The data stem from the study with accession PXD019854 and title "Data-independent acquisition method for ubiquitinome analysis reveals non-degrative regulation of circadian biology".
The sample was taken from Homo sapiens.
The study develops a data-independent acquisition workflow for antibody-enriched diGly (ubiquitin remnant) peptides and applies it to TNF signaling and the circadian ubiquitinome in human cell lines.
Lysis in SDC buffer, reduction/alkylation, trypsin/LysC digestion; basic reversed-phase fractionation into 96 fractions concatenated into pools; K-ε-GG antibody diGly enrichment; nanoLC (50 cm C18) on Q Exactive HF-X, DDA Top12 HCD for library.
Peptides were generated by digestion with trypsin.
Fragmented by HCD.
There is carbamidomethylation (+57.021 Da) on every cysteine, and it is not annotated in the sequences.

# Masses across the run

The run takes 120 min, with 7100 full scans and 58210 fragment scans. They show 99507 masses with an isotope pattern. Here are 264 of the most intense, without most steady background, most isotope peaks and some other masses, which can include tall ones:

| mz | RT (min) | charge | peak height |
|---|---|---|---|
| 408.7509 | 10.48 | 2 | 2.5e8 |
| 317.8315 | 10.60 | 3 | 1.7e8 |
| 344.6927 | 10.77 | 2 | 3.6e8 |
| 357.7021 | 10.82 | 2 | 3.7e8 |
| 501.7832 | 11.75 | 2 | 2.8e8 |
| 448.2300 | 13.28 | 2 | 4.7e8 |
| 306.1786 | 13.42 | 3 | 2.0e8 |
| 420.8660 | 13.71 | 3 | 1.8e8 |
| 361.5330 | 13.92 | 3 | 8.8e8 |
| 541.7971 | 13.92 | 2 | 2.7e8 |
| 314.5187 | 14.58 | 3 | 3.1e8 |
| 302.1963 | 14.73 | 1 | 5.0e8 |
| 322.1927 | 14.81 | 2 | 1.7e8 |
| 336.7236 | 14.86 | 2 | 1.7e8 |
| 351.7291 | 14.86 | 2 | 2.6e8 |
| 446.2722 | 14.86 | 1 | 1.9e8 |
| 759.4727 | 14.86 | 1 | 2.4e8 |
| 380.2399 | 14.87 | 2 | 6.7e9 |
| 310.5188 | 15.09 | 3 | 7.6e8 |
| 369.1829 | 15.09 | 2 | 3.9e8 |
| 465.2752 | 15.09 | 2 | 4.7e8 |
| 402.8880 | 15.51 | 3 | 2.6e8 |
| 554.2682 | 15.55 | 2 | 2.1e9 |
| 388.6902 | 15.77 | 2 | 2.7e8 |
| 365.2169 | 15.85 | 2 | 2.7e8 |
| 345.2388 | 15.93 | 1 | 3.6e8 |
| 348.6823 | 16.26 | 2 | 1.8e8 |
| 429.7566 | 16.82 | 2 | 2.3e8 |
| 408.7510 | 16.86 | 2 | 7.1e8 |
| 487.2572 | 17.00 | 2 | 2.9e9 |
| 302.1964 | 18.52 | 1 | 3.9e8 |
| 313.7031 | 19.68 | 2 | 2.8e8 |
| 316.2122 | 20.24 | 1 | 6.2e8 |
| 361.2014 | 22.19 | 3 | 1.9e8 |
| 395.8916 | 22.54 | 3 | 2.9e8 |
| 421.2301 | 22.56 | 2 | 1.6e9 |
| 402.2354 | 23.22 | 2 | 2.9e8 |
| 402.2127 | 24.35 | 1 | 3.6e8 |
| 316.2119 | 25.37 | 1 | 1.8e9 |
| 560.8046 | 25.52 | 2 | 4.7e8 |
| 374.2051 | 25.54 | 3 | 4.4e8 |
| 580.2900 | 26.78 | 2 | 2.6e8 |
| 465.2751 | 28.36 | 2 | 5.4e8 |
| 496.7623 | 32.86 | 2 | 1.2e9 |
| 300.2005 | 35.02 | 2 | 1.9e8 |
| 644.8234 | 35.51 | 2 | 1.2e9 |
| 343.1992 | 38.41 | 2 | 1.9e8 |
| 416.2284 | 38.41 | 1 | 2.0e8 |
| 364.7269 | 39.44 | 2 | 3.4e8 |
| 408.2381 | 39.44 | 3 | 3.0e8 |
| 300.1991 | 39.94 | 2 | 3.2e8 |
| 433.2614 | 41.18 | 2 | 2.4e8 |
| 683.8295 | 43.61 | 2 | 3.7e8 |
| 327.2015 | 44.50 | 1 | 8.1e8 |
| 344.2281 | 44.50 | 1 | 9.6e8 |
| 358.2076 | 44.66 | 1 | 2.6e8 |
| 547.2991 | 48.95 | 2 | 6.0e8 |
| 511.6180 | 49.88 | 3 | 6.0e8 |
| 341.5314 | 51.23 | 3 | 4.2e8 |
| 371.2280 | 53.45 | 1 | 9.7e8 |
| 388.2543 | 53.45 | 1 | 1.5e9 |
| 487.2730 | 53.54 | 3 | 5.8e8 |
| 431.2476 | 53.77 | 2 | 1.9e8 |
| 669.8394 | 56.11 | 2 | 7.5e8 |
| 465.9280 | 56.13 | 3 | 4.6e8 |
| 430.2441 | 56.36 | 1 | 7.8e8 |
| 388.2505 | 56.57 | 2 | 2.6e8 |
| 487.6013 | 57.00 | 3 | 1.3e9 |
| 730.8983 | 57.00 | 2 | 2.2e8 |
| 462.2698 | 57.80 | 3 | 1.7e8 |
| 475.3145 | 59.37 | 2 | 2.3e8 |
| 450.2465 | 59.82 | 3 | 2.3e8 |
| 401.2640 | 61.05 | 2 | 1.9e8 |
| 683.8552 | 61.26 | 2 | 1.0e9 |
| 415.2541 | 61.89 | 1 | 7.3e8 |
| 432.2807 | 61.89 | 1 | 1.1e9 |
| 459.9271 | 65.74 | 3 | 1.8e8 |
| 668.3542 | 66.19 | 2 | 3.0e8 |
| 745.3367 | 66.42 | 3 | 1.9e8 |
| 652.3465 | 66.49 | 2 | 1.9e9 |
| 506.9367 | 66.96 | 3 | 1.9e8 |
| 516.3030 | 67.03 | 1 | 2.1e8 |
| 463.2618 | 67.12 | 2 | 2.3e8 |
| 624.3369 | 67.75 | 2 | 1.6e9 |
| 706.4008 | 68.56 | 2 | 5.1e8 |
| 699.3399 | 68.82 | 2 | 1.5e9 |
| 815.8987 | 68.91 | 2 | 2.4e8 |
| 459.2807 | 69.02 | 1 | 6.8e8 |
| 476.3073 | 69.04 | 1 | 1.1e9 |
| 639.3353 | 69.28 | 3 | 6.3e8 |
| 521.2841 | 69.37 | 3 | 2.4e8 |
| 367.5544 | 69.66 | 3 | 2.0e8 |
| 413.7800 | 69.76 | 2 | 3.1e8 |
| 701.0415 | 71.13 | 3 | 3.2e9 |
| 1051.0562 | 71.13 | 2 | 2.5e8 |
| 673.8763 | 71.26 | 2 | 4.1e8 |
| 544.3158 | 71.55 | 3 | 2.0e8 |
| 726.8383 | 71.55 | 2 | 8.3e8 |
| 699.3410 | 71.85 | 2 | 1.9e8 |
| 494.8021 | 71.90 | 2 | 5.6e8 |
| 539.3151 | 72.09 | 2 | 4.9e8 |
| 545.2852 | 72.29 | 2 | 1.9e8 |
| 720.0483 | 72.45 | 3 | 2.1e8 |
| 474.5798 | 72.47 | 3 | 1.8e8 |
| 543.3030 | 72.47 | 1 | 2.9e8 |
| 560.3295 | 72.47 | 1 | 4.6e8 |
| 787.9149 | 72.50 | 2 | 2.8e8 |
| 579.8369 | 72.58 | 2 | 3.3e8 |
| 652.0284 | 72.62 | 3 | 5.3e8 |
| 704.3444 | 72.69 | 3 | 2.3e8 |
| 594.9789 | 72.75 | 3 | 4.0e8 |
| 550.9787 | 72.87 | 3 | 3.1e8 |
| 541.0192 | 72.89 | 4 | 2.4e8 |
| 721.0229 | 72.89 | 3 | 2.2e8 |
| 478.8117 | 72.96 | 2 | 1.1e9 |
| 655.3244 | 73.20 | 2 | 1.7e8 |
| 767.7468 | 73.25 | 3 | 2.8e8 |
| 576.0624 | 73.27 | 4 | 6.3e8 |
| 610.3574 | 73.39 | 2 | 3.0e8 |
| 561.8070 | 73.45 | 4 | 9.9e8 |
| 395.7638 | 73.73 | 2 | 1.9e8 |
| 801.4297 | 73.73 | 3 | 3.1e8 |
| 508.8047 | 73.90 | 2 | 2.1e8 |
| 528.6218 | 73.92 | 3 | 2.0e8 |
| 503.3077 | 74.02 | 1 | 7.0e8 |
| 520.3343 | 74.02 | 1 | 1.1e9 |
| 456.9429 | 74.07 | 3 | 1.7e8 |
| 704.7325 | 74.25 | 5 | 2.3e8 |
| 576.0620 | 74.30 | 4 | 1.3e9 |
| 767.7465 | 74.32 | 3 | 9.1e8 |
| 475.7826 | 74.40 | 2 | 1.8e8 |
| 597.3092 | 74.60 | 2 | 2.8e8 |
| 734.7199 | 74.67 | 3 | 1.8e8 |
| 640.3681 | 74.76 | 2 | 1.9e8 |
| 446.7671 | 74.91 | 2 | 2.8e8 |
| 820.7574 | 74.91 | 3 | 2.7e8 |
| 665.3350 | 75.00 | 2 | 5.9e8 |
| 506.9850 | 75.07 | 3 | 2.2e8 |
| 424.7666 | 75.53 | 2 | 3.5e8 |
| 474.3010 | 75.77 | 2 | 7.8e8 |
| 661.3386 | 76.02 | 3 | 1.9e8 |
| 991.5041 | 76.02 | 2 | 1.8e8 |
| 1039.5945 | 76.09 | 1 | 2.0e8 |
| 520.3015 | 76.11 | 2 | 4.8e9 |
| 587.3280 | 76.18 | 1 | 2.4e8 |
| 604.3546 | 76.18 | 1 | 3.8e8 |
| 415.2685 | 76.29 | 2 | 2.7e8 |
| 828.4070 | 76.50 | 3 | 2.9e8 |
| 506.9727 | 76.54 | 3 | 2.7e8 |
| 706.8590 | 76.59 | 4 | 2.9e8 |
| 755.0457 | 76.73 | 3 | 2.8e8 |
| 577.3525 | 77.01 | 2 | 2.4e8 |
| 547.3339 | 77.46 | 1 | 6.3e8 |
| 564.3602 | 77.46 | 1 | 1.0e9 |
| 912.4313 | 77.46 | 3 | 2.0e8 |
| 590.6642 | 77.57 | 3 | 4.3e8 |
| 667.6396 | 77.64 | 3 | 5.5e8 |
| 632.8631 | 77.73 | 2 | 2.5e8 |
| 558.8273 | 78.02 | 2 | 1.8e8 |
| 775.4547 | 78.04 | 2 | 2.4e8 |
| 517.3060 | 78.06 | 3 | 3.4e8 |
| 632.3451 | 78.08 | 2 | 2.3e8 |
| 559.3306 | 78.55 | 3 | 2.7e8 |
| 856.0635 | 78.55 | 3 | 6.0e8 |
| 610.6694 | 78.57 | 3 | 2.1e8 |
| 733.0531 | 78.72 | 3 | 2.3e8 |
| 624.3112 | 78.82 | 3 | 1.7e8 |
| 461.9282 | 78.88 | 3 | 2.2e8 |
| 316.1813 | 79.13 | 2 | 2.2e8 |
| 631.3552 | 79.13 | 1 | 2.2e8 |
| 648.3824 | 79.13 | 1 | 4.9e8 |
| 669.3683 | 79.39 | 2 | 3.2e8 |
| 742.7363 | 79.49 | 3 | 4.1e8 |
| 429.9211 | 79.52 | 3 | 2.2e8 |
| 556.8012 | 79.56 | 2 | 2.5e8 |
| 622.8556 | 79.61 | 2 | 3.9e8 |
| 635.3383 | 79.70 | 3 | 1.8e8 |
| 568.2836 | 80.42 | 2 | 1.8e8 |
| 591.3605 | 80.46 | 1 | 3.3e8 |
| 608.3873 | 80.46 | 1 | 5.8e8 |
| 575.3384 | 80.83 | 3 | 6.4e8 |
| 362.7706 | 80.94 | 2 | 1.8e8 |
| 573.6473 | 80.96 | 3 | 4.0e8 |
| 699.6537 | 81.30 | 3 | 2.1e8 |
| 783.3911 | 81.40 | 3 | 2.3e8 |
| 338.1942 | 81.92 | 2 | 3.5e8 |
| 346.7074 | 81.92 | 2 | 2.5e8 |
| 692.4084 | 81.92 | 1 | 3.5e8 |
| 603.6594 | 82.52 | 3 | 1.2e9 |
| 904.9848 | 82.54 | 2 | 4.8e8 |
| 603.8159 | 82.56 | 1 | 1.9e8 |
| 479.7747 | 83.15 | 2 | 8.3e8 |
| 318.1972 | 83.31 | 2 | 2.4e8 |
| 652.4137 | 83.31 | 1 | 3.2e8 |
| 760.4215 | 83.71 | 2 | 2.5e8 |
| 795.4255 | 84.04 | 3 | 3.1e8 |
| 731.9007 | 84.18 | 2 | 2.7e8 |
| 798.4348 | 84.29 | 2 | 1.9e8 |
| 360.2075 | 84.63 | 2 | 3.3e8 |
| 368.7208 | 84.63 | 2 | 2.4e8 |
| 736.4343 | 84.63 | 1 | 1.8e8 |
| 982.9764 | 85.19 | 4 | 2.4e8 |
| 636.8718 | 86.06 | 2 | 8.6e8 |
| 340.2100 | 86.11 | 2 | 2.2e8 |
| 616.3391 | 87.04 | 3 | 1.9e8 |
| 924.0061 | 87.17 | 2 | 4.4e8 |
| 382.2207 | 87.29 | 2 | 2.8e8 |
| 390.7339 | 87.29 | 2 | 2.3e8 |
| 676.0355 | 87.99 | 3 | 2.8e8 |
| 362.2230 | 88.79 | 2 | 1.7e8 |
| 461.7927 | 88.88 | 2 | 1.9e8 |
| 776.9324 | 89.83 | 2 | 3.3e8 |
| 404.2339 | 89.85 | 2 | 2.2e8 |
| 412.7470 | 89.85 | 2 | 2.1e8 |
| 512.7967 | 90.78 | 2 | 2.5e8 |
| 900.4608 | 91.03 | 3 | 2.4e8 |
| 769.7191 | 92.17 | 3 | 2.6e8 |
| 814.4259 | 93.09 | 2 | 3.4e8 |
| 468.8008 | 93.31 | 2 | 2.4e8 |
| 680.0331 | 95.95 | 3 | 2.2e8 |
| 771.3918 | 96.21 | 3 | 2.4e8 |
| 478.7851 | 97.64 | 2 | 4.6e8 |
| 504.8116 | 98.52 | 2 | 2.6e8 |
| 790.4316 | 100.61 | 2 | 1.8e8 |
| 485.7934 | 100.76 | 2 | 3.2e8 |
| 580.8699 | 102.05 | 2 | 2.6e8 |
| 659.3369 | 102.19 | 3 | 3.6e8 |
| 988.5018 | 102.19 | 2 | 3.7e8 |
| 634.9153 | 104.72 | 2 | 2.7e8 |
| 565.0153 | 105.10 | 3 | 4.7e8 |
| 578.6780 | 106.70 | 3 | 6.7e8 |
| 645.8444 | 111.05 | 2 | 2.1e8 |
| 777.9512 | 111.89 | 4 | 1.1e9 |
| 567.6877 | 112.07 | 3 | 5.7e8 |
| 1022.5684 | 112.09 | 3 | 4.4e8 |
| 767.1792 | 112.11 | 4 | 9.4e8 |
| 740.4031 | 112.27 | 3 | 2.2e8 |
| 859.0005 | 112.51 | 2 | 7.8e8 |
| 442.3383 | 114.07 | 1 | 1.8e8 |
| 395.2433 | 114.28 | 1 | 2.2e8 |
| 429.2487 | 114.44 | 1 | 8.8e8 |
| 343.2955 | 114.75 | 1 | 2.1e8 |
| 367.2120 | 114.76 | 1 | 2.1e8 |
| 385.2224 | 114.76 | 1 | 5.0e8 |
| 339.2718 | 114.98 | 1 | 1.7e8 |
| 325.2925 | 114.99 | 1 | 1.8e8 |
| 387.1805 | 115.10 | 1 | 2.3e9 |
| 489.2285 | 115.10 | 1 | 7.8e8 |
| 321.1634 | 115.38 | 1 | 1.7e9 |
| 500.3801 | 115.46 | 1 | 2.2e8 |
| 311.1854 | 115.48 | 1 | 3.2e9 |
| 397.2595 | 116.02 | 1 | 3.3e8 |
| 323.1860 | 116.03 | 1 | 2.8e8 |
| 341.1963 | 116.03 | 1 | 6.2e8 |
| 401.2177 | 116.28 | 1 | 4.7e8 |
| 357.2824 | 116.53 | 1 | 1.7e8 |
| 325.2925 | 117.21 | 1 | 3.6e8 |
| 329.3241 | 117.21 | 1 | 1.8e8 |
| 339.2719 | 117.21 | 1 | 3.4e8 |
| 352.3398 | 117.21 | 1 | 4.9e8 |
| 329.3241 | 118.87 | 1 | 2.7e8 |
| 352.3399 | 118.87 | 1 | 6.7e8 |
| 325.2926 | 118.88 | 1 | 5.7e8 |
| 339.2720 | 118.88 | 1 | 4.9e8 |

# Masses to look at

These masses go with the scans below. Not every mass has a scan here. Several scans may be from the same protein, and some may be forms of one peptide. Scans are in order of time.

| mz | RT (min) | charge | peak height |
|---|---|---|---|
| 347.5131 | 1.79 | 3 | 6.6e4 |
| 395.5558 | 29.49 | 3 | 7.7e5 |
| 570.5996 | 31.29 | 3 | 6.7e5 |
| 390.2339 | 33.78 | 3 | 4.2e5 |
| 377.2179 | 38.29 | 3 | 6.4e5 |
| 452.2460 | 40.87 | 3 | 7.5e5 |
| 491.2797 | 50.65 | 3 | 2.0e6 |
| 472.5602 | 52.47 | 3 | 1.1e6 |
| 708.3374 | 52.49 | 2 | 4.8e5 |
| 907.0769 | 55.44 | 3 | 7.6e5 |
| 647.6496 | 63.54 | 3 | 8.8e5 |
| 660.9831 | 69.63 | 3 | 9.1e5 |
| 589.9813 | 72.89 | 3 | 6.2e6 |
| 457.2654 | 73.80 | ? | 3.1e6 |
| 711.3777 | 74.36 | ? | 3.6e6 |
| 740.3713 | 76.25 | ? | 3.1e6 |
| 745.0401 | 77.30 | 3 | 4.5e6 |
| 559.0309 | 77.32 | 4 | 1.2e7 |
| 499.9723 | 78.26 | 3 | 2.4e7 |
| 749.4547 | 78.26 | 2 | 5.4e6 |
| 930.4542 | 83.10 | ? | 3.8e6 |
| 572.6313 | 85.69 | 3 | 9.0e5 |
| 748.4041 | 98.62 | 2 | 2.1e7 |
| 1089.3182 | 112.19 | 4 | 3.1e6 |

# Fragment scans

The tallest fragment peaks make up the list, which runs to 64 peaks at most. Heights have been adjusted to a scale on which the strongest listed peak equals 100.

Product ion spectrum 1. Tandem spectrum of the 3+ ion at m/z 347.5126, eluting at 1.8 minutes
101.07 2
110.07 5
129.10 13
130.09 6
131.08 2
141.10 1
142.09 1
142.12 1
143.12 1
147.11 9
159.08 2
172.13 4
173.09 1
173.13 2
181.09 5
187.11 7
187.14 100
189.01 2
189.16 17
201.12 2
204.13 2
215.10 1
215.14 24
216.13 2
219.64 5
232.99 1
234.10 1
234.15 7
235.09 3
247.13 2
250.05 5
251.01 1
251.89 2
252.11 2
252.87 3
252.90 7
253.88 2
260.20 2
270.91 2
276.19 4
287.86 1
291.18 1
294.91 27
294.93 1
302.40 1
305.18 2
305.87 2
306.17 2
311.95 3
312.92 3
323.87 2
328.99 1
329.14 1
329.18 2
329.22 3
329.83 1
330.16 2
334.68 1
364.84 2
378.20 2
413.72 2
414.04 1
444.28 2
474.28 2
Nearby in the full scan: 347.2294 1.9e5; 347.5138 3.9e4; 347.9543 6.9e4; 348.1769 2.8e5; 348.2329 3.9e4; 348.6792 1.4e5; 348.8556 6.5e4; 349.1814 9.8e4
Proposed sequence: DVASGHK(gg)GR
Estimated probability: 65%
Lower-ranked matches: anything else (35%)
Fragment matches: 187.11 is a2, 110.07 is immonium H, 306.17 is y4^2, 378.20 is y6^2, 413.72 is y7^2, 474.28 is y3, 334.68 is y5^2, 215.10 is b2

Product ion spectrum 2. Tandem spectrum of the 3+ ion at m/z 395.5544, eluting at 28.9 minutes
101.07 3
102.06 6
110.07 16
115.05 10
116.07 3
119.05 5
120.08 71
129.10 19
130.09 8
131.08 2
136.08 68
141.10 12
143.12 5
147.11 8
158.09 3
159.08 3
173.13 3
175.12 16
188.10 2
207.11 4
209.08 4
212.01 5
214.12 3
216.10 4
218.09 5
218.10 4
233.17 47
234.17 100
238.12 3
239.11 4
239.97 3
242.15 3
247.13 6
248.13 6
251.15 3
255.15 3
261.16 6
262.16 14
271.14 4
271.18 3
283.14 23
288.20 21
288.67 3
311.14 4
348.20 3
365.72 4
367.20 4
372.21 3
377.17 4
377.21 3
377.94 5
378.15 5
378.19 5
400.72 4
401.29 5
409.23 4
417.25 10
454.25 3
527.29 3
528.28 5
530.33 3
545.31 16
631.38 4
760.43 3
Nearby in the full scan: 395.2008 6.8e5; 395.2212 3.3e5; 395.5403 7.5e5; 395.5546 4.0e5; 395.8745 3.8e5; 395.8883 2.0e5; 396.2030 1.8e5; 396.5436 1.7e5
Proposed sequence: no reliable match

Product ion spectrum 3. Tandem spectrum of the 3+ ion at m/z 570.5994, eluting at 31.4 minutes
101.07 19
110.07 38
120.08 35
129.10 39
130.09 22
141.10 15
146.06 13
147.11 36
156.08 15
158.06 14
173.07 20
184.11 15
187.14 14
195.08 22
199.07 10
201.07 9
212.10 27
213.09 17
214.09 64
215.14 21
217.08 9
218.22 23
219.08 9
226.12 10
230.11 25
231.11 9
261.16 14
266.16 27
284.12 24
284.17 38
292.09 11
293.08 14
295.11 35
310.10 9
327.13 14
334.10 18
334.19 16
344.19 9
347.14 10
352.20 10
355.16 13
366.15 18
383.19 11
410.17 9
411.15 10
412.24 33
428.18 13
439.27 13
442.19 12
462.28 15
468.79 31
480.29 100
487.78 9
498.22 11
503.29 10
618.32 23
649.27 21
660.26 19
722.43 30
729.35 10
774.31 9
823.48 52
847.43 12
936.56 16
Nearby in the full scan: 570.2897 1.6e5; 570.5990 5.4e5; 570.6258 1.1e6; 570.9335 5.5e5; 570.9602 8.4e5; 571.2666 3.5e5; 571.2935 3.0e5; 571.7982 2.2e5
Proposed sequence: FM(ox)APGEVDTQDK(gg)NK
Estimated probability: 99%
Fragment matches: 129.10 is y1-H2O, 147.11 is y1, 120.08 is immonium F, 295.11 is b2, 618.32 is y4, 130.09 is y1-NH3, 649.27 is b6, 101.07 is immonium Q, 366.15 is b3, 261.16 is y2, 847.43 is y6, 729.35 is y5-NH3, 503.29 is y3, 231.11 is b2-CH4SO

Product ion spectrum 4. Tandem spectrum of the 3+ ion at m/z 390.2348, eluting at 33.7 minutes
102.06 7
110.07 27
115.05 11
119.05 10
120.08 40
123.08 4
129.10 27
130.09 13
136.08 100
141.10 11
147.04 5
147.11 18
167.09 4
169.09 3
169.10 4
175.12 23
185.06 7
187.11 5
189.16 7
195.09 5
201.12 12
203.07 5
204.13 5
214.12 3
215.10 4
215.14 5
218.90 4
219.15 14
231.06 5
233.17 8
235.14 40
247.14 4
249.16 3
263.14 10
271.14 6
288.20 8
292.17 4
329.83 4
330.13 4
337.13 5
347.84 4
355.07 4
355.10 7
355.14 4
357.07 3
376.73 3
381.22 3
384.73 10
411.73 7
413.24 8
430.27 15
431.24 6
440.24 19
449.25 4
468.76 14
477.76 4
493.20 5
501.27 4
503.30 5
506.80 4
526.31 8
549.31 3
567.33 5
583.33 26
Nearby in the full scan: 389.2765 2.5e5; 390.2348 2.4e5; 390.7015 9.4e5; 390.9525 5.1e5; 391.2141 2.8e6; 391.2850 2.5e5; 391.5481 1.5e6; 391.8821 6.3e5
Proposed sequence: VFLK(gg)HPSVK
Estimated probability: 95%
Fragment matches: 120.08 is immonium F, 110.07 is immonium H, 129.10 is y1-H2O, 147.11 is y1, 430.27 is y4, 219.15 is a2, 130.09 is y1-NH3, 413.24 is y4-NH3, 526.31 is y8-H2O^2, 567.33 is y5, 503.30 is int FLK(gg), 247.14 is b2, 549.31 is y5-H2O

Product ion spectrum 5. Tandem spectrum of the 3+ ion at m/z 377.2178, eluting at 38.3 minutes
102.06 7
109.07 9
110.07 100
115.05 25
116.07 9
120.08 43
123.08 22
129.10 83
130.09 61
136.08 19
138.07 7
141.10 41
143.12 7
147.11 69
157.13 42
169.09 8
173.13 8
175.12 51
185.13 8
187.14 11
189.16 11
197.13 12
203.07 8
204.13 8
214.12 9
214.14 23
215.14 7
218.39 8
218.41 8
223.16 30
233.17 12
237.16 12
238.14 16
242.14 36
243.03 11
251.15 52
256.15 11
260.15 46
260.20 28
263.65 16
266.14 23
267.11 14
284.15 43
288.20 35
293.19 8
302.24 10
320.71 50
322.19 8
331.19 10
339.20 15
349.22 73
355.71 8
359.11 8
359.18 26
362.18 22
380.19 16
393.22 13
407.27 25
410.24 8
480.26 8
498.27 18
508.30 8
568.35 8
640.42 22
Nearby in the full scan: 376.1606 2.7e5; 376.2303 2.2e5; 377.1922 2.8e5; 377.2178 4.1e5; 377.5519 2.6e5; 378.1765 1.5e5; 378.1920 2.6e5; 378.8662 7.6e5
Proposed sequence: HLETK(gg)FLK
Estimated probability: 98%
Fragment matches: 110.07 is immonium H, 129.10 is y1-H2O, 147.11 is y1, 130.09 is y1-NH3, 251.15 is b2, 120.08 is immonium F, 223.16 is a2, 260.20 is y2, 407.27 is y3, 362.18 is b3-H2O, 380.19 is b3, 204.13 is y3^2, 102.06 is immonium E

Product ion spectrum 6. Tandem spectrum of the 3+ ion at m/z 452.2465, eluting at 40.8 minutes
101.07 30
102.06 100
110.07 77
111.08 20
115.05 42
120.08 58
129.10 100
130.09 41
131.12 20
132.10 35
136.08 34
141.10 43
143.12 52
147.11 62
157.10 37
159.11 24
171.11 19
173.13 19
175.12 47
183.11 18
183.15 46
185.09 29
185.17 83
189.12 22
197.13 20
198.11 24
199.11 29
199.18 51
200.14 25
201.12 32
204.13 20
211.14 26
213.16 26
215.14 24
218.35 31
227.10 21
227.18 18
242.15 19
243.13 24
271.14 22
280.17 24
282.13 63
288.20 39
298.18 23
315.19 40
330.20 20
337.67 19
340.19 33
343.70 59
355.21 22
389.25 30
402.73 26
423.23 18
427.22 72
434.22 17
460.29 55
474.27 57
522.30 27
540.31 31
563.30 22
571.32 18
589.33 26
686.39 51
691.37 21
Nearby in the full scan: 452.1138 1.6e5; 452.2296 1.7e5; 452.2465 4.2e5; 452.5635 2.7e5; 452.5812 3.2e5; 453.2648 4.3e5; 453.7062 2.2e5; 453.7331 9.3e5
Proposed sequence: SPLELEPEAK(gg)K
Estimated probability: 99%
Fragment matches: 129.10 is y1-H2O, 102.06 is immonium E, 427.22 is b4, 147.11 is y1, 343.70 is y5^2, 460.29 is y3, 686.39 is y5, 130.09 is y1-NH3, 157.10 is a2, 340.19 is int PLE, 540.31 is b5, 389.25 is y2, 185.09 is b2, 589.33 is y4, 280.17 is b3-H2O, 298.18 is b3, 571.32 is y4-H2O

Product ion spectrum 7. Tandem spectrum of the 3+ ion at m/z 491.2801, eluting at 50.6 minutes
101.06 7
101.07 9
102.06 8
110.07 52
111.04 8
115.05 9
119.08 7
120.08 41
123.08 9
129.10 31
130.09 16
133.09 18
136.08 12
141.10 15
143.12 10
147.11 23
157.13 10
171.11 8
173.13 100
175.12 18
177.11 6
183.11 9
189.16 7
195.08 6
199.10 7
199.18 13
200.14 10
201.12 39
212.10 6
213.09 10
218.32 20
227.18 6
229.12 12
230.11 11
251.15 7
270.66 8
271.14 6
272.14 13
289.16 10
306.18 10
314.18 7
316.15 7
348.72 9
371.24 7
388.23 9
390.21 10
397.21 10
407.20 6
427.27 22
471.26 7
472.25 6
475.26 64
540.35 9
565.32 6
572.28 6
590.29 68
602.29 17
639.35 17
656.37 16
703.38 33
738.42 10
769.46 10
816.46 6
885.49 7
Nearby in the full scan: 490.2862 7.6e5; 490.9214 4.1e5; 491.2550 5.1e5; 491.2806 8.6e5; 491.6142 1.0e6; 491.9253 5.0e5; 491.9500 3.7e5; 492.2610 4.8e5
Proposed sequence: TQK(gg)ALILDSVNR
Estimated probability: 99%
Fragment matches: 590.29 is y5, 475.26 is y4, 703.38 is y6, 427.27 is int K(gg)AL, 175.12 is y1, 639.35 is b5-NH3, 656.37 is b5, 272.14 is y2-NH3, 230.11 is b2, 213.09 is b2-NH3, 289.16 is y2, 769.46 is b6, 540.35 is int K(gg)ALI, 388.23 is y3, 101.07 is immonium Q, 316.15 is int LDS, 572.28 is y5-H2O, 472.25 is b3, 816.46 is y7, 212.10 is b2-H2O

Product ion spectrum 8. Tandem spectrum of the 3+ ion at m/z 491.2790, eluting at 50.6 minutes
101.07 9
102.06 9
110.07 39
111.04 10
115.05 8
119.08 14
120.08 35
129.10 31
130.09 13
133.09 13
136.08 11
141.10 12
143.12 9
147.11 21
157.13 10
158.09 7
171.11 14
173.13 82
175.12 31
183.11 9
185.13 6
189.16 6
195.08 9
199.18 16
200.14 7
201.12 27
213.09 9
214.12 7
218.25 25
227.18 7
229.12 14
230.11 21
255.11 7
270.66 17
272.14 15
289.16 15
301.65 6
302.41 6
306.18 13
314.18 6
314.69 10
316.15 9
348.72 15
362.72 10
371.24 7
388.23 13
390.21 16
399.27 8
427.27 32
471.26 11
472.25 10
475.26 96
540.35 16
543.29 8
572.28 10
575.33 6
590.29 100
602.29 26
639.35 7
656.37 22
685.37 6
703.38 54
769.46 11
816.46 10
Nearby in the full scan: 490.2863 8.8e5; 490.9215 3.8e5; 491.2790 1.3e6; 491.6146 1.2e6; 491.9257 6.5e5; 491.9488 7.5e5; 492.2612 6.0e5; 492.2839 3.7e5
The same precursor as scan 7 and at about the same time. The peaks in common include scan 7's b6, y1, y2, y3, y4, y5, y6 and y7.
Proposed sequence: TQK(gg)ALILDSVNR
Estimated probability: 99%
Fragment matches: 590.29 is y5, 475.26 is y4, 703.38 is y6, 427.27 is int K(gg)AL, 175.12 is y1, 656.37 is b5, 230.11 is b2, 540.35 is int K(gg)ALI, 289.16 is y2, 272.14 is y2-NH3, 388.23 is y3, 769.46 is b6, 816.46 is y7, 472.25 is b3, 572.28 is y5-H2O, 316.15 is int LDS, 101.07 is immonium Q, 213.09 is b2-NH3, 543.29 is b4, 639.35 is b5-NH3, 158.09 is y1-NH3, 685.37 is y6-H2O

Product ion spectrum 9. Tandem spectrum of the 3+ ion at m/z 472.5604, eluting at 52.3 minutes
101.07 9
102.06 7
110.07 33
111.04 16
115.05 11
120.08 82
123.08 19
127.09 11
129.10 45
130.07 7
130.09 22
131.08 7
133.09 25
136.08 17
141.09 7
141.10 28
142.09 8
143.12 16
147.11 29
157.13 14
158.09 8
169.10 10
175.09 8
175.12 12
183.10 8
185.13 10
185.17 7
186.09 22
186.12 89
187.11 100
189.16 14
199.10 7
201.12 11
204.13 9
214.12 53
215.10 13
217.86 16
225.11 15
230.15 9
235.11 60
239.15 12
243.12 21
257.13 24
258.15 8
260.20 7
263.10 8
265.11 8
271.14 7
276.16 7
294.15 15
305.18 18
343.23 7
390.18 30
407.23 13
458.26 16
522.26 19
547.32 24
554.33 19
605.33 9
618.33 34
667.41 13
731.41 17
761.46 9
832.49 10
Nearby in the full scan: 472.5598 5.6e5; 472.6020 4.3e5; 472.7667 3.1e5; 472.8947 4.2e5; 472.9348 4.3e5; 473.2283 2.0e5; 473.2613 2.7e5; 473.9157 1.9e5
Proposed sequence: DFK(gg)QNFDLM(ox)K
Estimated probability: 99%
Fragment matches: 120.08 is immonium F, 235.11 is a2, 129.10 is y1-H2O, 147.11 is y1, 130.09 is y1-NH3, 522.26 is y4, 458.26 is y4-CH4SO, 294.15 is y2, 407.23 is y3, 230.15 is y2-CH4SO, 605.33 is y5-CH4SO, 101.07 is immonium Q, 263.10 is b2, 343.23 is y3-CH4SO

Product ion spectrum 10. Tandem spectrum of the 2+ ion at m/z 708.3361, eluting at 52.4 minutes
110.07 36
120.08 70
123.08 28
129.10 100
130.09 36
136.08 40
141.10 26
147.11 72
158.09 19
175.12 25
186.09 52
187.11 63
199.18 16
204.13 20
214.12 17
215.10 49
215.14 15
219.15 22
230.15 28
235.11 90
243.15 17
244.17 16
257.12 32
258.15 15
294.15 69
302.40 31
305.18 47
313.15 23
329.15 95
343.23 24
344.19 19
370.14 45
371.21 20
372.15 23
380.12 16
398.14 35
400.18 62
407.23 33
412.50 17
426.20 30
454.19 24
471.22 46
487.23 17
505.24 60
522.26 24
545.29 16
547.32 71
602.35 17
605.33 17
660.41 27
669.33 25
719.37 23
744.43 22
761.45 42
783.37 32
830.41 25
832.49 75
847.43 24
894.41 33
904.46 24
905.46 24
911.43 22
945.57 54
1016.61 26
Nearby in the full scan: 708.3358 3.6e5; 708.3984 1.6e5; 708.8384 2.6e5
Same neutral mass as scan 9, at another charge and at about the same time. Shared peaks include scan 9's y1, y2, y3 and y4.
Proposed sequence: DFK(gg)QNFDLM(ox)K
Estimated probability: 99%
Fragment matches: 129.10 is y1-H2O, 235.11 is a2, 147.11 is y1, 120.08 is immonium F, 294.15 is y2, 505.24 is b3, 130.09 is y1-NH3, 407.23 is y3, 894.41 is b6, 783.37 is y6, 230.15 is y2-CH4SO, 669.33 is y5, 522.26 is y4, 847.43 is y7-CH4SO, 343.23 is y3-CH4SO, 719.37 is y6-CH4SO, 911.43 is y7, 487.23 is b3-H2O, 605.33 is y5-CH4SO

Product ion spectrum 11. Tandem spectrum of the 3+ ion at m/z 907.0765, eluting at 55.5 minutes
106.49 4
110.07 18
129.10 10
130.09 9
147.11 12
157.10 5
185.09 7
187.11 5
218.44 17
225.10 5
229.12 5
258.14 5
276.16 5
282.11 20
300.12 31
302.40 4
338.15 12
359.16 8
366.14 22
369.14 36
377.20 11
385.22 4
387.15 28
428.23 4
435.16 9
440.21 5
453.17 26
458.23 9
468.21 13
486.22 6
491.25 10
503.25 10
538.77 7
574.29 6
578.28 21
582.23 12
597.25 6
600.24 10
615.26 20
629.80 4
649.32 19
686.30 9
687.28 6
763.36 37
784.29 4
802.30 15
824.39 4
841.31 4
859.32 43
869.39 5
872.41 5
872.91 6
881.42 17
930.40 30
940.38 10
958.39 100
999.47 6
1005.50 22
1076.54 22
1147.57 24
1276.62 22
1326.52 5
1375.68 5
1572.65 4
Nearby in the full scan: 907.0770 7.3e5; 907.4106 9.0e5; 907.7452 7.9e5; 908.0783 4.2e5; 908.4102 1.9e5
Proposed sequence: (ac)-ADHSFSDGVPSDSVEAAK(gg)NASNTEK
Estimated probability: 99%
Fragment matches: 958.39 is b9, 859.32 is b8, 763.36 is y7, 300.12 is int PSD, 930.40 is a9, 387.15 is int PSDS, 453.17 is b4, 1147.57 is y10, 366.14 is b3, 1005.50 is y8, 1276.62 is y11, 1076.54 is y9, 578.28 is y5, 615.26 is int PSDSVE, 282.11 is int PSD-H2O, 649.32 is y6, 110.07 is immonium H, 881.42 is y16^2, 802.30 is b7, 338.15 is a3, 582.23 is b5-H2O, 147.11 is y1, 377.20 is y3, 600.24 is b5, 503.25 is y8^2, 491.25 is y4, 940.38 is b9-H2O, 129.10 is y1-H2O, 130.09 is y1-NH3, 435.16 is b4-H2O, 359.16 is int SDGV, 538.77 is y9^2, 185.09 is int PS, 687.28 is b6, 486.22 is int PSDSV, 872.91 is y16-NH3^2, 574.29 is y10^2, 225.10 is int HS, 258.14 is y2-H2O, 869.39 is y24^3, 1326.52 is b13-H2O, 157.10 is int GV, 276.16 is y2, 187.11 is int SV, 1375.68 is y12, 229.12 is int VE, 872.41 is y16-H2O^2, 841.31 is b8-H2O, 428.23 is int AK(gg)N, 784.29 is b7-H2O, 385.22 is int AAK(gg), 1572.65 is b15, 629.80 is y11-H2O^2

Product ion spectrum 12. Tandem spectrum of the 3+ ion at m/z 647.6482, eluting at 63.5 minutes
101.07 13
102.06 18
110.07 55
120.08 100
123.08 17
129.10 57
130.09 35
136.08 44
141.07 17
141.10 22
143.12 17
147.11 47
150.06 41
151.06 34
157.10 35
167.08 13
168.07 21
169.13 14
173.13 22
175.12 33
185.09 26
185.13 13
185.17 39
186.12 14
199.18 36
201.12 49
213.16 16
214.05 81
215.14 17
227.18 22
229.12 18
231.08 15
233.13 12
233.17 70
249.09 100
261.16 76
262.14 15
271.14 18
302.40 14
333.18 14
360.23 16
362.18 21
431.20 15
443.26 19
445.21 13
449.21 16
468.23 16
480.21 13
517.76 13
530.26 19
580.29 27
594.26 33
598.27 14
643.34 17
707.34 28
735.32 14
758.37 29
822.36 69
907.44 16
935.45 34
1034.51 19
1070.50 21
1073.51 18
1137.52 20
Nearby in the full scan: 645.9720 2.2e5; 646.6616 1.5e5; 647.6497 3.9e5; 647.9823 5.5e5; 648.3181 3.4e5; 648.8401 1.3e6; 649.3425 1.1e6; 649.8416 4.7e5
Proposed sequence: TM(ox)LSLK(gg)SDIDINM(ox)ADK
Estimated probability: 99%
Fragment matches: 249.09 is b2, 822.36 is y7, 129.10 is y1-H2O, 147.11 is y1, 130.09 is y1-NH3, 935.45 is y8, 594.26 is y5, 758.37 is y7-CH4SO, 707.34 is y6, 185.09 is b2-CH4SO, 362.18 is b3, 1137.52 is y10, 530.26 is y5-CH4SO, 443.26 is int SLK(gg), 1073.51 is y10-CH4SO, 643.34 is y6-CH4SO, 449.21 is b4, 468.23 is y8^2, 431.20 is b4-H2O, 262.14 is y2, 231.08 is b2-H2O, 333.18 is y3, 480.21 is y4, 445.21 is int K(gg)SD

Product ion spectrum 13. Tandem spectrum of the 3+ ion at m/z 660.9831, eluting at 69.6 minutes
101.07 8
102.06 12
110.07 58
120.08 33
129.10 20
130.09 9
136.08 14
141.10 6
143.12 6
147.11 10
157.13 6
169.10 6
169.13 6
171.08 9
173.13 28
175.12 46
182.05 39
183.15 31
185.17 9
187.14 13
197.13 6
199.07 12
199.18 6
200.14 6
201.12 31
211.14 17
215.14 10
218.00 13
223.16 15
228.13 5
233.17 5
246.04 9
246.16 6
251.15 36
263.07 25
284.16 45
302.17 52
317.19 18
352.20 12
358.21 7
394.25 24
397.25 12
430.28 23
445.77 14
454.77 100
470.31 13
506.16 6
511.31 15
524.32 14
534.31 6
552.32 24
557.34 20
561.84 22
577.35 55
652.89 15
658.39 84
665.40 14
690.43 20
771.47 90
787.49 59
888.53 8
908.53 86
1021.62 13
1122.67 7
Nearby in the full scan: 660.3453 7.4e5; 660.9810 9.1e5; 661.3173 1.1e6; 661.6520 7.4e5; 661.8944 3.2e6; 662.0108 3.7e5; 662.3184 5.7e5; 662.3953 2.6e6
Proposed sequence: DM(ox)QDSK(gg)EETPLFLAAR
Estimated probability: 99%
Fragment matches: 787.49 is y7, 577.35 is y5, 175.12 is y1, 120.08 is immonium F, 263.07 is b2, 394.25 is y7^2, 430.28 is y4, 690.43 is y6, 317.19 is y3, 102.06 is immonium E, 199.07 is b2-CH4SO, 888.53 is y8, 101.07 is immonium Q, 358.21 is int PLF, 246.16 is y2, 506.16 is b4

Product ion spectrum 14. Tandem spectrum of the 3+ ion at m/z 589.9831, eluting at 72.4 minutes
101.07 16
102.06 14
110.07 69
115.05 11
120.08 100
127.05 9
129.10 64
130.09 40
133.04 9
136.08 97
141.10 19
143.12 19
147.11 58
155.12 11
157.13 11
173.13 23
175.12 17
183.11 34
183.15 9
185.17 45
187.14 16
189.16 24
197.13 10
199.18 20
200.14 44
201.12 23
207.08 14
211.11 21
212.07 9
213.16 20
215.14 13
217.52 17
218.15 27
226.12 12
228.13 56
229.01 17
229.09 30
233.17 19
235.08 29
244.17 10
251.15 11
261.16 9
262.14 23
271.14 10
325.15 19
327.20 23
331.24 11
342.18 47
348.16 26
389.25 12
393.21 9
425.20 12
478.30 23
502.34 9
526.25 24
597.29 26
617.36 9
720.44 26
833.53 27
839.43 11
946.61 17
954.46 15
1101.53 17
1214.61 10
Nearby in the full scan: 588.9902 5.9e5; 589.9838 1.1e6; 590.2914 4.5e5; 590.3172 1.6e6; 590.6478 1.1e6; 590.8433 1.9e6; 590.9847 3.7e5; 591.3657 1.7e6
Proposed sequence: LNNLVLFDK(gg)ATYDK
Estimated probability: 99%
Fragment matches: 120.08 is immonium F, 136.08 is immonium Y, 129.10 is y1-H2O, 147.11 is y1, 228.13 is b2, 342.18 is b3, 185.17 is int LV-CO, 200.14 is a2, 130.09 is y1-NH3, 229.09 is int NN, 597.29 is y5, 526.25 is y4, 327.20 is int NLV, 262.14 is y2, 211.11 is b2-NH3, 213.16 is int LV, 233.17 is int LF-CO, 325.15 is b3-NH3, 1101.53 is y8, 954.46 is y7, 425.20 is y3, 839.43 is y6, 1214.61 is y9, 261.16 is int LF

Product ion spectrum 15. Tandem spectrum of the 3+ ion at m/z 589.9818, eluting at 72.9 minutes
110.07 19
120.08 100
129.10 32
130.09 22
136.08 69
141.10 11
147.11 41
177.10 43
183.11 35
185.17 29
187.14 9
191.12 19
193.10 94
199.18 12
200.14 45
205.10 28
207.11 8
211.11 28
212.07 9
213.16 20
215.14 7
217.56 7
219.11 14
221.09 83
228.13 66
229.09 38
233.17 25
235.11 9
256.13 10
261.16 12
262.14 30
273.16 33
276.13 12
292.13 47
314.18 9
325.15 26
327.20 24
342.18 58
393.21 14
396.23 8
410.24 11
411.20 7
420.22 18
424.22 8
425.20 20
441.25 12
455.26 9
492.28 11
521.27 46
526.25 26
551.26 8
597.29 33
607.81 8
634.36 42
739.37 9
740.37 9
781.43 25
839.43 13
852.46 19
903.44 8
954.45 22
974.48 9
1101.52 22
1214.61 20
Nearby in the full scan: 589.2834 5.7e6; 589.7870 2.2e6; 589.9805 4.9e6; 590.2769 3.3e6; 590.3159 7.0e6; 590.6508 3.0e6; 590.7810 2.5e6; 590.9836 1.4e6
The same precursor as scan 14. Recurring here: that scan's y2, y3, y4, y5, y6, y7, y8 and y9.
Proposed sequence: LNNLVLFDK(gg)ATYDK
Estimated probability: 99%
Fragment matches: 120.08 is immonium F, 136.08 is immonium Y, 228.13 is b2, 342.18 is b3, 200.14 is a2, 147.11 is y1, 229.09 is int NN, 597.29 is y5, 129.10 is y1-H2O, 262.14 is y2, 185.17 is int LV-CO, 211.11 is b2-NH3, 526.25 is y4, 325.15 is b3-NH3, 233.17 is int LF-CO, 327.20 is int NLV, 954.45 is y7, 130.09 is y1-NH3, 1101.52 is y8, 1214.61 is y9, 213.16 is int LV, 425.20 is y3, 839.43 is y6, 261.16 is int LF, 441.25 is int NNLV, 455.26 is b4, 314.18 is a3, 551.26 is y8^2, 607.81 is y9^2

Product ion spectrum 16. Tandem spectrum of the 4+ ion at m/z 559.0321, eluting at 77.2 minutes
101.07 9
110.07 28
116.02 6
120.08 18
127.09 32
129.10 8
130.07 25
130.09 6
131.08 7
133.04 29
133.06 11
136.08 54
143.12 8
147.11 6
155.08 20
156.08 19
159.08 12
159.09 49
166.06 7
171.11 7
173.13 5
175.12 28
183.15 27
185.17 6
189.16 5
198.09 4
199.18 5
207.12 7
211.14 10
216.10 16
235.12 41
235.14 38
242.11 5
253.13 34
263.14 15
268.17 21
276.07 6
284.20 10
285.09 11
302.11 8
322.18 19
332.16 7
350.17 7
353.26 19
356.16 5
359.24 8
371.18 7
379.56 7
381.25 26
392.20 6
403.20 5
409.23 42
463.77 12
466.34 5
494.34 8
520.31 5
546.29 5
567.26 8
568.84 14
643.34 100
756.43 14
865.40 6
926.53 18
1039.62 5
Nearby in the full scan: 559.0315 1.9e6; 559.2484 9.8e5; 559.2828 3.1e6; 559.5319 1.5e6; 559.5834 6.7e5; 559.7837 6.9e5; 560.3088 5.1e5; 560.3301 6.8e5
Proposed sequence: VYSASQWDCPLGLIPHPHR
Estimated probability: 99%
Fragment matches: 643.34 is y5, 136.08 is immonium Y, 159.09 is immonium W, 409.23 is y3, 235.12 is int PH, 235.14 is a2, 133.04 is immonium C(cam), 110.07 is immonium H, 175.12 is y1, 183.15 is int PL-CO, 381.25 is int PLGL, 268.17 is int PLG, 322.18 is y5^2, 926.53 is y8, 216.10 is int SQ, 263.14 is b2, 756.43 is y6, 568.84 is y10^2, 159.08 is int SA, 463.77 is y8^2, 211.14 is int PL, 284.20 is int LGL, 101.07 is immonium Q, 302.11 is int WD, 494.34 is int PLGLI, 143.12 is int LG-CO, 350.17 is b3, 131.08 is int SA-CO, 207.12 is int PH-CO, 332.16 is b3-H2O, 379.56 is y10^3, 371.18 is int CPL, 171.11 is int LG, 392.20 is y3-NH3, 276.07 is int DC, 520.31 is y9^2, 403.20 is b4-H2O, 546.29 is y4, 1039.62 is y9, 198.09 is int SQ-H2O

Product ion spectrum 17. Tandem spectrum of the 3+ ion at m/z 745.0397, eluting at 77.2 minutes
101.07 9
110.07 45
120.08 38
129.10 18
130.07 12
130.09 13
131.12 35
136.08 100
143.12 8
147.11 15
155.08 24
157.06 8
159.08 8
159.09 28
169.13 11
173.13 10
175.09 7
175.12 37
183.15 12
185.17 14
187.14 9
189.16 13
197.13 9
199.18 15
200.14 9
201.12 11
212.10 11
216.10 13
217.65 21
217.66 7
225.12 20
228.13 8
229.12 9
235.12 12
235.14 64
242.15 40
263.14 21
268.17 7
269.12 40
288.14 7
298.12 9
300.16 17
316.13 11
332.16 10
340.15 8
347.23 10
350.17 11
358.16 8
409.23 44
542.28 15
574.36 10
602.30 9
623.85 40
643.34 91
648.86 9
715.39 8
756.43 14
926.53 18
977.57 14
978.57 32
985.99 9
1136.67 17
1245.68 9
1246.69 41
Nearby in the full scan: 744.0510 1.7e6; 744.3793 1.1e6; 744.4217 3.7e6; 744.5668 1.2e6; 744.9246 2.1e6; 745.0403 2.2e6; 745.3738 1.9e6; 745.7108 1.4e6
Same neutral mass as scan 16, in a different charge state and at about the same time. The peaks in common include scan 16's b2, b3, y1, y3, y5, y6 and y8.
Proposed sequence: VYSASQWDCPLGLIPHPHR
Estimated probability: 99%
Fragment matches: 136.08 is immonium Y, 643.34 is y5, 235.14 is a2, 110.07 is immonium H, 409.23 is y3, 175.12 is y1, 159.09 is immonium W, 263.14 is b2, 926.53 is y8, 1136.67 is y10, 756.43 is y6, 216.10 is int SQ, 235.12 is int PH, 350.17 is b3, 332.16 is b3-H2O, 985.99 is y17^2, 648.86 is y11^2, 101.07 is immonium Q, 159.08 is int SA, 268.17 is int PLG

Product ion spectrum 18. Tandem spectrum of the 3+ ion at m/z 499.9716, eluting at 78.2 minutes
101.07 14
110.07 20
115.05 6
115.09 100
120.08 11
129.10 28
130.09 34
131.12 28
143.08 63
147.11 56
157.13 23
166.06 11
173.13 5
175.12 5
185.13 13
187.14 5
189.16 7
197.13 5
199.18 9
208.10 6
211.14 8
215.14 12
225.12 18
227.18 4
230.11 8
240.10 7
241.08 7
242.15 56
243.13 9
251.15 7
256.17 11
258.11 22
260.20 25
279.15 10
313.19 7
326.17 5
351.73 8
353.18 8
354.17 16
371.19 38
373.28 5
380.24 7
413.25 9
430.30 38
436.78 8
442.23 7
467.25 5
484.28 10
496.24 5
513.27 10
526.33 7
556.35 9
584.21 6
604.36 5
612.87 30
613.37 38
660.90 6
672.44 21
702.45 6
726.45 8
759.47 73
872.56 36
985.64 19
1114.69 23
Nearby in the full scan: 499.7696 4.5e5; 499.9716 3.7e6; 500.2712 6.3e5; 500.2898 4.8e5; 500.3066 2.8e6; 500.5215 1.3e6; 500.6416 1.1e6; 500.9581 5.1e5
Proposed sequence: AALQELLSK(gg)GLIK
Estimated probability: 99%
Fragment matches: 115.09 is a2, 759.47 is y6, 143.08 is b2, 147.11 is y1, 242.15 is int LQ, 430.30 is y4, 613.37 is y10-H2O^2+i, 371.19 is int LQE, 872.56 is y7, 130.09 is y1-NH3, 612.87 is y10-H2O^2, 129.10 is y1-H2O, 260.20 is y2, 157.13 is int AL-CO, 1114.69 is y9, 258.11 is int QE, 672.44 is y5, 985.64 is y8, 225.12 is int EL-H2O, 101.07 is immonium Q, 185.13 is int AL, 215.14 is int EL-CO, 256.17 is b3, 484.28 is int LQEL, 513.27 is b5, 243.13 is int EL, 413.25 is int K(gg)GL, 199.18 is int LL-CO, 556.35 is int LLSK(gg), 436.78 is y7^2, 353.18 is int LQE-H2O, 230.11 is int QE-CO, 526.33 is int K(gg)GLI, 313.19 is int ALQ, 380.24 is y6^2, 240.10 is int QE-H2O, 442.23 is int ALQE, 496.24 is b5-NH3, 373.28 is y3, 187.14 is y3^2, 227.18 is int LL

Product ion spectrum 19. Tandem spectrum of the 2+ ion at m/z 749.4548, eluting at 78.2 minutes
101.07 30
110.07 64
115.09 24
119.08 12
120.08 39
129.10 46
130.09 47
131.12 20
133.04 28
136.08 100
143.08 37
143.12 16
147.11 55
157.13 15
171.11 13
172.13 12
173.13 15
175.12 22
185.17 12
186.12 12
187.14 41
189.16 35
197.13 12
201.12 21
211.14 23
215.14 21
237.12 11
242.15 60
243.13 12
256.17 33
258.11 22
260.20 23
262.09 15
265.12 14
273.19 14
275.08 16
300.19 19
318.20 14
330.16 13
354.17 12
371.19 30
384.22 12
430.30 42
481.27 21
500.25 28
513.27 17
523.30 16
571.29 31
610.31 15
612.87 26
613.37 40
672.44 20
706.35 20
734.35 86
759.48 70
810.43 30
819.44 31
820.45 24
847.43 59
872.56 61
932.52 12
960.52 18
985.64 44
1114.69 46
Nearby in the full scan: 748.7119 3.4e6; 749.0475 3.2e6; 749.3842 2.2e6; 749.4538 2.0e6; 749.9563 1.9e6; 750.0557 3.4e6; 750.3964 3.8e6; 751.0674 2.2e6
The same neutral mass as scan 18, in a different charge state and at about the same time. Shared peaks include that scan's y1, y2, y4, y5, y6, y7, y8 and y9.
Proposed sequence: AALQELLSK(gg)GLIK
Estimated probability: 99%
Fragment matches: 759.48 is y6, 872.56 is y7, 147.11 is y1, 130.09 is y1-NH3, 129.10 is y1-H2O, 1114.69 is y9, 985.64 is y8, 430.30 is y4, 613.37 is y10-NH3^2, 143.08 is b2, 256.17 is b3, 371.19 is int LQE, 101.07 is immonium Q, 612.87 is y10-H2O^2, 115.09 is a2, 260.20 is y2, 672.44 is y5, 513.27 is b5, 384.22 is b4

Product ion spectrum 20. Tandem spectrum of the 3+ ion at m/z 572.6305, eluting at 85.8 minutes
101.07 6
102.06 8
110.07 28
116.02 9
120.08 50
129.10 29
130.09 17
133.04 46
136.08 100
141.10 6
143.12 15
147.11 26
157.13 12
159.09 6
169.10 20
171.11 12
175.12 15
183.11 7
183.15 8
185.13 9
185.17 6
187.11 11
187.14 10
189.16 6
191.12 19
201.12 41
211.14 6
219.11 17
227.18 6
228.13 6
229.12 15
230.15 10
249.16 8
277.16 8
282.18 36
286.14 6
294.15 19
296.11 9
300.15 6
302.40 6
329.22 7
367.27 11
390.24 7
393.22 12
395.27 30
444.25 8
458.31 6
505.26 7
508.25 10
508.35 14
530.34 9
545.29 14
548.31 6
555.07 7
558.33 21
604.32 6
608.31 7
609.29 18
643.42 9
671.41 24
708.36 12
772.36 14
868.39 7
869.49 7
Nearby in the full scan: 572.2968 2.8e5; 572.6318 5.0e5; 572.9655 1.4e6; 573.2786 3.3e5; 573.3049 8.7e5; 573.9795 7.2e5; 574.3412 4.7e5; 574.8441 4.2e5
Proposed sequence: IPAILYLCYTDVM(ox)K
Estimated probability: 99%
Fragment matches: 136.08 is immonium Y, 133.04 is immonium C(cam), 282.18 is b3, 395.27 is b4, 129.10 is y1-H2O, 147.11 is y1, 671.41 is b6, 558.33 is int PAILY, 294.15 is y2, 609.29 is y5, 130.09 is y1-NH3, 772.36 is y6, 545.29 is y5-CH4SO, 508.35 is b5, 708.36 is y6-CH4SO, 393.22 is y3, 367.27 is a4, 230.15 is y2-CH4SO, 508.25 is y4, 643.42 is a6, 444.25 is y4-CH4SO, 183.15 is a2, 390.24 is int ILY, 329.22 is y3-CH4SO, 868.39 is y7-CH4SO, 211.14 is b2

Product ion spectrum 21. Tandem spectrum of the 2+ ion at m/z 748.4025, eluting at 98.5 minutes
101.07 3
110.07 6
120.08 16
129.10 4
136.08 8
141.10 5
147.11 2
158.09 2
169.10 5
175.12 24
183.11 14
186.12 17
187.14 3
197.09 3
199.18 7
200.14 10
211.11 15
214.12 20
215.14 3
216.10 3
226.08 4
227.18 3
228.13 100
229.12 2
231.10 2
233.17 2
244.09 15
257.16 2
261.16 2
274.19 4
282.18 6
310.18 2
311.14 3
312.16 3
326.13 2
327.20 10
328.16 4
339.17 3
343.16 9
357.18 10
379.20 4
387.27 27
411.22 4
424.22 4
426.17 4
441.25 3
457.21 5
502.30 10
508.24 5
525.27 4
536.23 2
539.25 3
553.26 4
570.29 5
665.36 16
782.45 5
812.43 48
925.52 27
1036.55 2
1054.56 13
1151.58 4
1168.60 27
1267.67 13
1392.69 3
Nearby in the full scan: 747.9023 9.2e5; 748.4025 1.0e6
Proposed sequence: unidentified

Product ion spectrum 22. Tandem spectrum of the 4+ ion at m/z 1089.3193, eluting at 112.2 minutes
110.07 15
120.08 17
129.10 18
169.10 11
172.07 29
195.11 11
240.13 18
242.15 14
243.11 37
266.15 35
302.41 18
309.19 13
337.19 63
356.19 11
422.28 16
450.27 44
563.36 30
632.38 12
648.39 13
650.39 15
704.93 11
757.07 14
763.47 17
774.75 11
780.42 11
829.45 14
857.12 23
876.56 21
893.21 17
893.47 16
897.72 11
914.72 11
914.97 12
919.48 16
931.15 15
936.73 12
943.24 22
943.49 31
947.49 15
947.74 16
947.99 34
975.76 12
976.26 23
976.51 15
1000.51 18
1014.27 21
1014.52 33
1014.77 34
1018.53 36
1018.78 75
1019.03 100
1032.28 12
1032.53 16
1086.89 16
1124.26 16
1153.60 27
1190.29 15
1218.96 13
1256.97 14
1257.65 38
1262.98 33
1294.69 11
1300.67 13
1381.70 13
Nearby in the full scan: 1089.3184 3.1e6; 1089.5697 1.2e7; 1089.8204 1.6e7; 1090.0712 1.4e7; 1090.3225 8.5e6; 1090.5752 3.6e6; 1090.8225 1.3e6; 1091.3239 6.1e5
Proposed sequence: unidentified

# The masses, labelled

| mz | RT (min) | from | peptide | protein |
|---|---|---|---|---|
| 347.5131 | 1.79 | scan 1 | DVASGHK(gg)GR (uncertain) | NOTCH3, if the peptide is right |
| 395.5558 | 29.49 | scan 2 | unassigned | - |
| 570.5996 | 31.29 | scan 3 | FM(ox)APGEVDTQDK(gg)NK | INVS |
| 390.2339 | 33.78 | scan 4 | VFLK(gg)HPSVK | INVS |
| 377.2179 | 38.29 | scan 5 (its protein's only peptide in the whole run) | HLETK(gg)FLK | TXNDC9 (rests on one peptide) |
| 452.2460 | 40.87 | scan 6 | SPLELEPEAK(gg)K | DDB2 |
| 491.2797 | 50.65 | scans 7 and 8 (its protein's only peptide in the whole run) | TQK(gg)ALILDSVNR | ARAP2 (rests on one peptide) |
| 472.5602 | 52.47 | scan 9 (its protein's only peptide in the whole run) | DFK(gg)QNFDLM(ox)K | ZNF354C (rests on one peptide) |
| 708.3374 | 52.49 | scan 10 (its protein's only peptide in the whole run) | DFK(gg)QNFDLM(ox)K | ZNF354C (rests on one peptide) |
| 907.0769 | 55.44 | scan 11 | (ac)-ADHSFSDGVPSDSVEAAK(gg)NASNTEK | NAP1L4 |
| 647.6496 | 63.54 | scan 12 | TM(ox)LSLK(gg)SDIDINM(ox)ADK | INVS |
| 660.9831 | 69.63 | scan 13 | DM(ox)QDSK(gg)EETPLFLAAR | NOTCH3 |
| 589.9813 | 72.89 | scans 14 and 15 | LNNLVLFDK(gg)ATYDK | RPS25 |
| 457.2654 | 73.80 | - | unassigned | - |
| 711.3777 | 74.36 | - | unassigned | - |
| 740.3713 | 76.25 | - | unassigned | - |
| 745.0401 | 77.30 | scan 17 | VYSASQWDCPLGLIPHPHR | DDB2 |
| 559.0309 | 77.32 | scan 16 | VYSASQWDCPLGLIPHPHR | DDB2 |
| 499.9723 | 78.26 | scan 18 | AALQELLSK(gg)GLIK | RPS25 |
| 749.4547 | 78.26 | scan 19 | AALQELLSK(gg)GLIK | RPS25 |
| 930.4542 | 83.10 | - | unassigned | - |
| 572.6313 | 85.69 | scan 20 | IPAILYLCYTDVM(ox)K | PSMG1 |
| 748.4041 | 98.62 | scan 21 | unassigned | - |
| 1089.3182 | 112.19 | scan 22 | unassigned | - |

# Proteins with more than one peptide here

- Scans 3, 4 and 12: 3 peptides of Inversin (INVS, Q9Y283). These scans cover residues 136-149, 307-315 and 340-355 of its 1065 residues.
- Scans 6, 16 and 17: 2 peptides of DNA damage-binding protein 2 (DDB2, Q92466). These scans cover residues 26-36 and 314-332 of its 427 residues.
- Scans 14, 15, 18 and 19: 2 peptides of Small ribosomal subunit protein eS25 (RPS25, P62851). These scans cover residues 44-57 and 86-98 of its 125 residues.